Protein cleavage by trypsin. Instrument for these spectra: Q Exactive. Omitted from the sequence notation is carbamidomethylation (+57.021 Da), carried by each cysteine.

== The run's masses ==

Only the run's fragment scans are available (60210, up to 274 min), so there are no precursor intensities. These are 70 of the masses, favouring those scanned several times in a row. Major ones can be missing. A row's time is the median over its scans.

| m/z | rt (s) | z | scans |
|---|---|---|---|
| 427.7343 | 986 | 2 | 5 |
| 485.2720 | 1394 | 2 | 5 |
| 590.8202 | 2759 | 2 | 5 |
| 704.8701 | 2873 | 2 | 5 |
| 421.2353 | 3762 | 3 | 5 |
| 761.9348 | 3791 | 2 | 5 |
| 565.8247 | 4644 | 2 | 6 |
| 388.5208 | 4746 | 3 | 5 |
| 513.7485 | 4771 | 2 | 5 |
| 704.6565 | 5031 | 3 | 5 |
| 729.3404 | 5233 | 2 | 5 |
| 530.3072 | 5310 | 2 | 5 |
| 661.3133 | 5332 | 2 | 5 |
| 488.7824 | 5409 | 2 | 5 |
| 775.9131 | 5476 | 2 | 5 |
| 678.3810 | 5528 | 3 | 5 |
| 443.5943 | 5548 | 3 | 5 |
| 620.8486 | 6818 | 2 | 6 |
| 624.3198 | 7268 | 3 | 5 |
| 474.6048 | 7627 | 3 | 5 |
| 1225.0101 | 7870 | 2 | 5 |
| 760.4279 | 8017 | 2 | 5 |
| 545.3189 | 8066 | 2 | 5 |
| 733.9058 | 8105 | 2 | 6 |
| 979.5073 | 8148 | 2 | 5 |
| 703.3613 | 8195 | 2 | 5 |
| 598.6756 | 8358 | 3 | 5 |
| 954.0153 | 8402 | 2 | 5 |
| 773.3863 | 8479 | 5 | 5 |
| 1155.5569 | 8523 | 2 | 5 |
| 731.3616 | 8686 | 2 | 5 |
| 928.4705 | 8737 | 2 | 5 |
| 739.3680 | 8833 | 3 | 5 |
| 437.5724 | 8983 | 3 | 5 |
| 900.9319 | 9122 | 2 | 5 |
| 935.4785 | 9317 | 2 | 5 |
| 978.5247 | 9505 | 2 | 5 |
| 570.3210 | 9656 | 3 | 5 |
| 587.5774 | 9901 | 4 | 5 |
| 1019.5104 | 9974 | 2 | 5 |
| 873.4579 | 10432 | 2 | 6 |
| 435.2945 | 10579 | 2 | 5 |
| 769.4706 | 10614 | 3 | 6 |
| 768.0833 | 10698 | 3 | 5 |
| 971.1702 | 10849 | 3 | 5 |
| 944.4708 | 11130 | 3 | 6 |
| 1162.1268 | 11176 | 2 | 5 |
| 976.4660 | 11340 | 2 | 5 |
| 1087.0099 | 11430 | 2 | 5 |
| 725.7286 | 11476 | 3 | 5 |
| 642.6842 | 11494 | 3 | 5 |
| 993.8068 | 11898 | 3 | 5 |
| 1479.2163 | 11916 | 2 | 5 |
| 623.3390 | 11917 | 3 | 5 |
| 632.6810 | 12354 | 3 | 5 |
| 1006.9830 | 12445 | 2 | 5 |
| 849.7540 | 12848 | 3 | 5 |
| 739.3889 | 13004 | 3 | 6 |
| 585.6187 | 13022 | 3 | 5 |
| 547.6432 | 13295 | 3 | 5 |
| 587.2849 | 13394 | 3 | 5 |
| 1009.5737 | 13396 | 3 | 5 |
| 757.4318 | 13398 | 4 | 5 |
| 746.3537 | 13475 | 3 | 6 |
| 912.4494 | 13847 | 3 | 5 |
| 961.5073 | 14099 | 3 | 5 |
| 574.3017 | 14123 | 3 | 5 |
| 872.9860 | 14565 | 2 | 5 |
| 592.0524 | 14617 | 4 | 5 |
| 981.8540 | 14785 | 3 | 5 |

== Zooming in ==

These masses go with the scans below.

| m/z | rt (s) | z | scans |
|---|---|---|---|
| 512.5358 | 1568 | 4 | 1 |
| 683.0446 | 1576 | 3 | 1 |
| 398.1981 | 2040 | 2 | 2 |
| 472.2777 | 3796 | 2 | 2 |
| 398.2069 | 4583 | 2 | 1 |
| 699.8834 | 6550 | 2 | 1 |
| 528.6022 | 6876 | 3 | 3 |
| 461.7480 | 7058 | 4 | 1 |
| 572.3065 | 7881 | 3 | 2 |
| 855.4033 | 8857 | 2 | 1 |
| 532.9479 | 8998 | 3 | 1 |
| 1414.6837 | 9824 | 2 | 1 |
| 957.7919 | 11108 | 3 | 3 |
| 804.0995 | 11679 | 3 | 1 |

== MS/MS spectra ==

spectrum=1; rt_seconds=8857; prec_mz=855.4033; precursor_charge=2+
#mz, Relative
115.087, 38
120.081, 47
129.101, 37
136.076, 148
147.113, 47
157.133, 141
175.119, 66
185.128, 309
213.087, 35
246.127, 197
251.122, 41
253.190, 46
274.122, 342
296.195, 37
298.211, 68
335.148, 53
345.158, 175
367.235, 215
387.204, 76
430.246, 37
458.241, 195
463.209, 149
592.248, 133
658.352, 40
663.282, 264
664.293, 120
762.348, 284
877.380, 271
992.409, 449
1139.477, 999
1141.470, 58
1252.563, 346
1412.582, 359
Fragment ions: 120.081 = Imm-F, 157.133 = a2, 175.119 = y1, 185.128 = b2, 246.127 = internal IC-CO, 274.122 = internal IC, 298.211 = b3, 335.148 = y2, 345.158 = internal AIC, 387.204 = internal ICI, 430.246 = a4, 458.241 = b4, 463.209 = y3, 592.248 = y4, 663.282 = y5, 762.348 = y6, 877.380 = y7, 992.409 = y8, 1139.477 = y9, 1252.563 = y10, 1412.582 = y11
Candidate peptides:
- IAICIFDDVAEQCR (confident)

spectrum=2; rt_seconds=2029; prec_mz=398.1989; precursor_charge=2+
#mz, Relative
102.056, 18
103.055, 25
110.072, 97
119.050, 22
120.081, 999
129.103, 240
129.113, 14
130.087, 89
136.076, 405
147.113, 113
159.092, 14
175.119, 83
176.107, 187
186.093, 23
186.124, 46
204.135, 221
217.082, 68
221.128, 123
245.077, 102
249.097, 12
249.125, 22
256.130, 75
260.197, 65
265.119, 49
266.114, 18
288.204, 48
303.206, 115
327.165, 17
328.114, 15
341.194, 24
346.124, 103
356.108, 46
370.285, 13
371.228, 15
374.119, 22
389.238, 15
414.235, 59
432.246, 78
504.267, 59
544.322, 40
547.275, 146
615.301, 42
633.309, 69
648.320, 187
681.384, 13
Fragment ions: 102.056 = Imm-E, 120.081 = Imm-F, 129.103 = y1-H2O, 130.087 = y1-NH3, 147.113 = y1, 186.124 = y2-H2O, 204.135 = y2, 217.082 = internal TD, 221.128 = a2, 245.077 = internal DE, 249.125 = b2, 303.206 = y3, 328.114 = internal TDE-H2O, 346.124 = internal TDE, 414.235 = y4-H2O, 432.246 = y4, 547.275 = y5, 648.320 = y6
Candidate peptides:
- FTDEVGK (confident)

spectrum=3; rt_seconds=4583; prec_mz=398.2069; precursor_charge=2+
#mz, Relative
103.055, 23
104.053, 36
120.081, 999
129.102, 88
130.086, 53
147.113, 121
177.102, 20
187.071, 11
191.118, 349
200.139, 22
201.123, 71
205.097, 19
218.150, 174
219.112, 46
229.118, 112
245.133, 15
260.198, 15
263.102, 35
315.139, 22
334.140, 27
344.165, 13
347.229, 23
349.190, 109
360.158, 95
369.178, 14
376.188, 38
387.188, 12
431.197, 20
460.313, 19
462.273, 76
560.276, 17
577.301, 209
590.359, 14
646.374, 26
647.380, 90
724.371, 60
Fragment ions: 104.053 = Imm-M, 120.081 = Imm-F, 129.102 = y1-H2O, 130.086 = y1-NH3, 147.113 = y1, 191.118 = a2, 200.139 = y2-H2O, 201.123 = y2-NH3, 218.150 = y2, 219.112 = b2, 229.118 = internal DL, 245.133 = internal LM, 263.102 = internal FD, 334.140 = b3, 349.190 = y3, 360.158 = internal DLM, 376.188 = internal FDL, 431.197 = internal DLMA, 462.273 = y4, 560.276 = y5-NH3, 577.301 = y5, 724.371 = y6
Candidate peptides:
- AFDLMAK (confident)

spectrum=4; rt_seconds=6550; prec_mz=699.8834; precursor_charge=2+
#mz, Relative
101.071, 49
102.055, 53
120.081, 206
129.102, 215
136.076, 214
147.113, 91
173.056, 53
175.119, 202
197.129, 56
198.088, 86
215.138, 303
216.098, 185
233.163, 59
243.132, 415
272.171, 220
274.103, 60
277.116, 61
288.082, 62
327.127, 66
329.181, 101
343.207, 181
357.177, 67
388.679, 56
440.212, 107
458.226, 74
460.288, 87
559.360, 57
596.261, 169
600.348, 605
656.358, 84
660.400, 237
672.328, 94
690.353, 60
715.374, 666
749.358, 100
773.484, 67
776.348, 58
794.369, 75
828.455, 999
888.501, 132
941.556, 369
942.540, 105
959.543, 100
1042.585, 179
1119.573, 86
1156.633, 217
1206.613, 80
Fragment ions: 102.055 = Imm-E, 173.056 = internal DG, 175.119 = y1, 198.088 = internal NT-H2O, 215.138 = a2, 216.098 = internal NT, 243.132 = b2, 272.171 = y2, 329.181 = a3, 343.207 = y3, 357.177 = b3, 440.212 = b4-H2O, 458.226 = b4, 600.348 = y6, 715.374 = y7, 828.455 = y8, 941.556 = y9, 1042.585 = y10, 1156.633 = y11
Candidate peptides:
- LENTLLDGSIAPR (confident)

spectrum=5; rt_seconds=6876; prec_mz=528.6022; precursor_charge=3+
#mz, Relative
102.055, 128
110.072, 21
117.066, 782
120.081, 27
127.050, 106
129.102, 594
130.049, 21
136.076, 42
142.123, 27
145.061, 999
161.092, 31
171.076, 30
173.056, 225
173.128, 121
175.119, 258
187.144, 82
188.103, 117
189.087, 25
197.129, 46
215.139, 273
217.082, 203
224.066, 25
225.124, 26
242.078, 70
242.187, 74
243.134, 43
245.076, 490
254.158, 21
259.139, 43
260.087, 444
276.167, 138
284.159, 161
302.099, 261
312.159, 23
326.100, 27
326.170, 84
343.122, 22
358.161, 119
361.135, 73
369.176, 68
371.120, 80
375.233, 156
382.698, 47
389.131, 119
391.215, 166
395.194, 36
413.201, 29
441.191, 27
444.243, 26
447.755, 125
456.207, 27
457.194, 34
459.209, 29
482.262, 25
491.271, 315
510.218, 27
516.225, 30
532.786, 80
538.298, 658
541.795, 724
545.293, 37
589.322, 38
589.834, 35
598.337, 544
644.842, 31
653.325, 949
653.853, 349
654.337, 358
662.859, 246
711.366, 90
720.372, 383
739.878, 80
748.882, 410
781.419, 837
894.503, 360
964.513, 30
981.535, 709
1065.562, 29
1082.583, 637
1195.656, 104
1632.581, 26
Fragment ions: 102.055 = Imm-E, 117.066 = a2, 127.050 = b2-H2O, 136.076 = Imm-Y, 145.061 = b2, 161.092 = internal TS-CO, 171.076 = internal TS-H2O, 173.056 = internal GD, 175.119 = y1, 187.144 = internal LT-CO, 189.087 = internal TS, 197.129 = internal LT-H2O, 215.139 = internal LT, 217.082 = internal DE-CO, 225.124 = internal EL-H2O, 242.078 = b3-H2O, 242.187 = internal LK, 243.134 = internal EL, 245.076 = internal DE, 259.139 = y2-NH3, 260.087 = b3, 276.167 = y2, 302.099 = internal GDE, 358.161 = internal DEL, 361.135 = a4, 371.120 = b4-H2O, 375.233 = y3, 382.698 = y6-NH3++, 389.131 = b4, 391.215 = y6++, 444.243 = internal SLKD, 447.755 = y7++, 459.209 = internal DELT, 482.262 = y8-H2O++, 491.271 = y8++, 532.786 = y9-H2O++, 538.298 = y4, 541.795 = y9++, 598.337 = y10++, 653.325 = y5, 653.853 = y11-H2O++, 662.859 = y11++, 711.366 = y12-H2O++, 720.372 = y12++, 739.878 = y13-H2O++, 748.882 = y13++, 781.419 = y6, 894.503 = y7, 964.513 = y8-NH3, 981.535 = y8, 1065.562 = y9-NH3, 1082.583 = y9
Candidate peptides:
- SGDELTSLKDYVTR (confident)

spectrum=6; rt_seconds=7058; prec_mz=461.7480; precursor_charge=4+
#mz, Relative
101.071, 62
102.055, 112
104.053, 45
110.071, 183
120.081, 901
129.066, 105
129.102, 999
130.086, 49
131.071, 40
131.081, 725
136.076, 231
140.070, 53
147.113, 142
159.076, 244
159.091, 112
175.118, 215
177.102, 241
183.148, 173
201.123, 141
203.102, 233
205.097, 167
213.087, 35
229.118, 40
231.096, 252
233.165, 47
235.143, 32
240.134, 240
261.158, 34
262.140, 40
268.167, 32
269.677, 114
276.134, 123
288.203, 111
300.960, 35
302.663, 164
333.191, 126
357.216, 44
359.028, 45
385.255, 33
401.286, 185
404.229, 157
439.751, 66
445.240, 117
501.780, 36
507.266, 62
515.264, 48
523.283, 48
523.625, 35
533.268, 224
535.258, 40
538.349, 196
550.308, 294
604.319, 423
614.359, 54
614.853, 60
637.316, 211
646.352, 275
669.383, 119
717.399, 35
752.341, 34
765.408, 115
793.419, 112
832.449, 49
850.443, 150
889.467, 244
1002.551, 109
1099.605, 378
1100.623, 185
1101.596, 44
Fragment ions: 102.055 = Imm-E, 104.053 = Imm-M, 110.071 = Imm-H, 131.081 = a2, 136.076 = Imm-Y, 159.076 = b2, 175.118 = y1, 268.167 = internal PLG, 269.677 = y4++, 288.203 = y2, 357.216 = internal VEK, 401.286 = y3, 445.240 = y7++, 501.780 = y8++, 538.349 = y4, 550.308 = y9++, 614.359 = y10++, 669.383 = y5, 832.449 = y6, 889.467 = y7, 1002.551 = y8, 1099.605 = y9
Candidate peptides:
- SATEVEKPLGYMHLLR (confident)

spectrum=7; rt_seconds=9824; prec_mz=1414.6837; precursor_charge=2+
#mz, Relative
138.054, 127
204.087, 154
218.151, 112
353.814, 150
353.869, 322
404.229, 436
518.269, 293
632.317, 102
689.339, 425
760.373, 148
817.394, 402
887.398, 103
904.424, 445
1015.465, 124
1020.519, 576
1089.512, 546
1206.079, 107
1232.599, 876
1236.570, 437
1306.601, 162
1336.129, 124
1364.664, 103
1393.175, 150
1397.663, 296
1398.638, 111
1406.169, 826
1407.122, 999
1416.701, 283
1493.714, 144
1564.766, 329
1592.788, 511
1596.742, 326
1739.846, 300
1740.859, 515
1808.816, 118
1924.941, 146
Fragment ions: 218.151 = y2, 404.229 = y3, 518.269 = y4, 632.317 = y5, 689.339 = y6, 760.373 = y7, 817.394 = y8, 887.398 = y9-NH3, 904.424 = y9, 1015.465 = y10-NH3, 1020.519 = b9, 1089.512 = y11, 1232.599 = b11, 1236.570 = y12, 1406.169 = p-NH3++, 1493.714 = b13, 1592.788 = b14, 1596.742 = y15, 1739.846 = b15, 1740.859 = b15 isotope, 1808.816 = y17, 1924.941 = b17
Candidate peptides:
- TGPYGQIFRPDNFVFGQSGAGNNWAK (confident)

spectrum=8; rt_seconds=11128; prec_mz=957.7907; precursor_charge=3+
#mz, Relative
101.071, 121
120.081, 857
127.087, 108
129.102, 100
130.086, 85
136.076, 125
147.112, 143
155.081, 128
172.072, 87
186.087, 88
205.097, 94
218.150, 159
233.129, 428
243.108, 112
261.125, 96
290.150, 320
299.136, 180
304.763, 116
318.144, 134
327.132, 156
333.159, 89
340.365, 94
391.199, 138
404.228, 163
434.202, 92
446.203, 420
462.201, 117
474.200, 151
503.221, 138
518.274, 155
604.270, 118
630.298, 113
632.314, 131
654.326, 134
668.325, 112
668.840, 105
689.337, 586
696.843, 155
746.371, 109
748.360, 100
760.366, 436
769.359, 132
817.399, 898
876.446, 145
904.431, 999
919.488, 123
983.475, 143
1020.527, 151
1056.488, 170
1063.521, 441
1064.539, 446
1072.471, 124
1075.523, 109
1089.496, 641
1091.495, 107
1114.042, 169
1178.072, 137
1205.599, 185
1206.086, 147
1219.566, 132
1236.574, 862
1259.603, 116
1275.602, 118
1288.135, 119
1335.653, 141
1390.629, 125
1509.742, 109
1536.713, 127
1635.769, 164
Compared with scan 7, this peptide measures about 43.00 Da heavier. Recurring here: that scan's y3, y4, y5, y6, y8, y9, y11 and y12. Moved by the same mass: scan 7's b9 to 1063.521, b11 to 1275.602, b13 to 1536.713, b14 to 1635.769.
Fragment ions: 101.071 = Imm-Q, 120.081 = Imm-F, 127.087 = internal GP-CO, 129.102 = y1-H2O, 130.086 = y1-NH3, 136.076 = Imm-Y, 147.112 = y1, 155.081 = internal GP, 172.072 = internal GN, 186.087 = internal GQ, 205.097 = internal FG, 218.150 = y2, 233.129 = internal PY-CO, 243.108 = internal AGN, 261.125 = internal PY, 299.136 = b3, 318.144 = internal GPY, 327.132 = internal PDN, 404.228 = y3, 434.202 = a4, 446.203 = internal PYGQ, 462.201 = b4, 474.200 = internal PDNF, 518.274 = y4, 632.314 = y5, 668.325 = y13++, 689.337 = y6, 760.366 = b7, 817.399 = y8, 904.431 = y9, 1056.488 = b19++, 1063.521 = b9, 1072.471 = y11-NH3, 1089.496 = y11, 1205.599 = y22++, 1219.566 = y12-NH3, 1236.574 = y12, 1275.602 = b11, 1335.653 = y13, 1536.713 = b13, 1635.769 = b14
Candidate peptides:
- (carb)-TGPYGQIFRPDNFVFGQSGAGNNWAK (fairly confident)

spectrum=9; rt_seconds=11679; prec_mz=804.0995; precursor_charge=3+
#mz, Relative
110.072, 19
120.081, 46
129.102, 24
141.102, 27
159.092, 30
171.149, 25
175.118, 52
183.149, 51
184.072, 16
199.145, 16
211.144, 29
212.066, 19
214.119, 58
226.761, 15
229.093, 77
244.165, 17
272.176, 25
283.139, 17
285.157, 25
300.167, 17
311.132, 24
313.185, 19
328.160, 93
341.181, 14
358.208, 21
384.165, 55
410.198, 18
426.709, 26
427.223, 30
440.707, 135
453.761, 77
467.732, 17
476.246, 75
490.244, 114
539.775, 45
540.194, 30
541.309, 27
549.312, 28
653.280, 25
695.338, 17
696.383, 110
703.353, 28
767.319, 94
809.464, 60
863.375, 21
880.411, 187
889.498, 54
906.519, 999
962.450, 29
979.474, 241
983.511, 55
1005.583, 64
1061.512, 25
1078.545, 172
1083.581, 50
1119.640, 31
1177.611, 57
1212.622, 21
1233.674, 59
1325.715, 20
Fragment ions: 110.072 = Imm-H, 120.081 = Imm-F, 171.149 = internal VV-CO, 175.118 = y1, 183.149 = internal PL-CO, 199.145 = internal VV, 211.144 = internal PL, 214.119 = internal VN, 229.093 = internal NN, 313.185 = internal VVN, 328.160 = internal VNN, 384.165 = b6++, 440.707 = b7++, 453.761 = y7++, 490.244 = b8++, 539.775 = b9++, 540.194 = b4, 549.312 = y4, 653.280 = b5, 696.383 = y5, 703.353 = b12++, 767.319 = b6, 809.464 = y6, 863.375 = b7-NH3, 880.411 = b7, 889.498 = y7-NH3, 906.519 = y7, 962.450 = b8-NH3, 979.474 = b8, 1005.583 = y8, 1061.512 = b9-NH3, 1078.545 = b9, 1119.640 = y9, 1177.611 = b10, 1233.674 = y10
Candidate peptides:
- CQNHLNLVVVNNVPLFFNIR (confident)

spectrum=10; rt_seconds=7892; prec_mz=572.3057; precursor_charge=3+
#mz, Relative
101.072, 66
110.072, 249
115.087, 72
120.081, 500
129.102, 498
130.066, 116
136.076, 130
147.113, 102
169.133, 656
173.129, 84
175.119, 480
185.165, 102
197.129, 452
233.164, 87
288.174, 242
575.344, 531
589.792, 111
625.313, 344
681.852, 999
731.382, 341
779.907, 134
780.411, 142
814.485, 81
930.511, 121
Fragment ions: 120.081 = Imm-F, 129.102 = a2, 169.133 = internal VP-CO, 175.119 = y1, 197.129 = internal VP, 288.174 = y4++, 575.344 = y4, 589.792 = y10++, 625.313 = y11++, 681.852 = y12++, 731.382 = y13++, 779.907 = y14++, 780.411 = y14++ isotope
Candidate peptides:
- GVPVLAGVCATDPFRR (fairly confident)

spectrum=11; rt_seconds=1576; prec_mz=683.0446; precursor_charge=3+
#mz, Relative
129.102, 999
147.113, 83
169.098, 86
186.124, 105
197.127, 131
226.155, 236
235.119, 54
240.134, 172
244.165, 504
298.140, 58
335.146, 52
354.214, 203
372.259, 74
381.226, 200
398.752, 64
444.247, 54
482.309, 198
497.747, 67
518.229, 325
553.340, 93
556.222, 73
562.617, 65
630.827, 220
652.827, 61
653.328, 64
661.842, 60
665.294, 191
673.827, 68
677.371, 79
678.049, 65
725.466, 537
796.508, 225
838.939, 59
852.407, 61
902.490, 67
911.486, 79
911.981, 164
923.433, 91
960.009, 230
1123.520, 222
Fragment ions: 129.102 = y1-H2O, 147.113 = y1, 226.155 = b2, 240.134 = internal PAA, 244.165 = y2, 298.140 = internal PAE, 372.259 = y3, 398.752 = y8++, 518.229 = b10-NH3++, 553.340 = internal PAAGKK, 556.222 = internal PAEEE, 677.371 = p-NH3+++, 796.508 = y8, 852.407 = b8, 902.490 = b18++, 911.486 = y18++, 911.981 = y18++ isotope, 923.433 = b9, 960.009 = y19++
Candidate peptides:
- KPAEEEPAAEKAPAAGKKPK (fairly confident)

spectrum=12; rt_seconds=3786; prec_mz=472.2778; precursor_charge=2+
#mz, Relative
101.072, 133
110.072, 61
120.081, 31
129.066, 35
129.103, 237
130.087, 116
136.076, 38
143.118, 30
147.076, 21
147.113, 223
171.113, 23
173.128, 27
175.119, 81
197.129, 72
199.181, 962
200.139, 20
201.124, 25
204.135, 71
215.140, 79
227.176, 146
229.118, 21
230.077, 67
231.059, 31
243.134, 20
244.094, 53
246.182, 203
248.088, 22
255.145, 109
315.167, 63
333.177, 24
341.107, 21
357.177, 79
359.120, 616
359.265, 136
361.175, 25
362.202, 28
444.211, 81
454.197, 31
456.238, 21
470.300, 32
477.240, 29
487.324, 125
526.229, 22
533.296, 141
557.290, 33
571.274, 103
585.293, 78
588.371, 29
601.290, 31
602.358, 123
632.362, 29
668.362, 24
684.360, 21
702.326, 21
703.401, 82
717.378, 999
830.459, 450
Fragment ions: 101.072 = Imm-Q, 129.103 = y1-H2O, 130.087 = y1-NH3, 147.113 = y1, 199.181 = a2, 201.124 = internal ID-CO, 227.176 = b2, 229.118 = internal ID, 231.059 = internal DD, 244.094 = internal DQ, 246.182 = y2, 357.177 = internal DQL, 359.120 = internal DDQ, 359.265 = y3, 470.300 = y4-NH3, 487.324 = y4, 557.290 = a5, 585.293 = b5, 602.358 = y5, 717.378 = y6, 830.459 = y7
Candidate peptides:
- IIDDQLVK (confident)
Likely co-fragmented peptide: ELAVSIEGK/2 at m/z 473.27, with 204.135 = y2, 243.134 = b2, 333.177 = y3, 533.296 = y5, 632.362 = y6, 703.401 = y7

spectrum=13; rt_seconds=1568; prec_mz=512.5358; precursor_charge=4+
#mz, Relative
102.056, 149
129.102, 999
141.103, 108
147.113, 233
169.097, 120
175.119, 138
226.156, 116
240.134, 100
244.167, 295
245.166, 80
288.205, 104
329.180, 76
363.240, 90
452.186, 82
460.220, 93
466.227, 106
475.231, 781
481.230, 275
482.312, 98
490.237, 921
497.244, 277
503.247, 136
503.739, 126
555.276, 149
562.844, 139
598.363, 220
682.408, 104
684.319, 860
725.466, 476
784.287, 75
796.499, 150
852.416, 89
The same neutral mass as scan 11, at another charge and at about the same time. Recurring here: that scan's b2, b8, y1, y2 and y8.
Fragment ions: 102.056 = Imm-E, 129.102 = y1-H2O, 147.113 = y1, 226.156 = b2, 240.134 = internal PAA, 244.167 = y2, 329.180 = internal AEK, 555.276 = b5, 562.844 = y11++, 598.363 = y12++, 682.408 = y14++, 684.319 = b6, 796.499 = y8, 852.416 = b8
Candidate peptides:
- KPAEEEPAAEKAPAAGKKPK (fairly confident)

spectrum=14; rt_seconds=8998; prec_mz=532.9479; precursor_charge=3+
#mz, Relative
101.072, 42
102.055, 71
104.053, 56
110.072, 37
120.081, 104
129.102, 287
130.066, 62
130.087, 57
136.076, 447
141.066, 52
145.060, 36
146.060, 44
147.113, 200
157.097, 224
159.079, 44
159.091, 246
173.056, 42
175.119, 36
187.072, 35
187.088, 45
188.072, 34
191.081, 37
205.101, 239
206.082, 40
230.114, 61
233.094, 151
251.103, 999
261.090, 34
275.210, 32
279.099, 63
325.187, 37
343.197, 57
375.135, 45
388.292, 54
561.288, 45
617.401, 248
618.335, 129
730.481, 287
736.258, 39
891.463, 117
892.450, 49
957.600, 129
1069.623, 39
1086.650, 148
Fragment ions: 101.072 = Imm-Q, 102.055 = Imm-E, 104.053 = Imm-M, 129.102 = y1-H2O, 130.087 = y1-NH3, 136.076 = Imm-Y, 147.113 = y1, 205.101 = internal TM-CO, 230.114 = internal TQ, 233.094 = internal TM, 251.103 = a2, 261.090 = b2-H2O, 275.210 = y2, 279.099 = b2, 325.187 = internal LTQ-H2O, 343.197 = internal LTQ, 375.135 = internal MEN, 388.292 = y3, 617.401 = y5, 730.481 = y6, 736.258 = b6-H2O, 957.600 = y8, 1069.623 = y9-NH3, 1086.650 = y9
Candidate peptides:
- DYTMENILTQLKK (confident)

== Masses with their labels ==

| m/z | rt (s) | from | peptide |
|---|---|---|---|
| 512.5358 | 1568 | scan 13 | KPAEEEPAAEKAPAAGKKPK |
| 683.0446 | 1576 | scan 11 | KPAEEEPAAEKAPAAGKKPK |
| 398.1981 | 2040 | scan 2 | FTDEVGK |
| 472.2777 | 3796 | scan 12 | IIDDQLVK |
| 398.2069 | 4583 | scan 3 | AFDLMAK |
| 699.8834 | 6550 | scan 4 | LENTLLDGSIAPR |
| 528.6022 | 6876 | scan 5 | SGDELTSLKDYVTR |
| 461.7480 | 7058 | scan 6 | SATEVEKPLGYMHLLR |
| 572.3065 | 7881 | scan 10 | GVPVLAGVCATDPFRR |
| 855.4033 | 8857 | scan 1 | IAICIFDDVAEQCR |
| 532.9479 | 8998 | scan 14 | DYTMENILTQLKK |
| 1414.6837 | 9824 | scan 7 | TGPYGQIFRPDNFVFGQSGAGNNWAK |
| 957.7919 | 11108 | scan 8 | (carb)-TGPYGQIFRPDNFVFGQSGAGNNWAK |
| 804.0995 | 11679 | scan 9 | CQNHLNLVVVNNVPLFFNIR |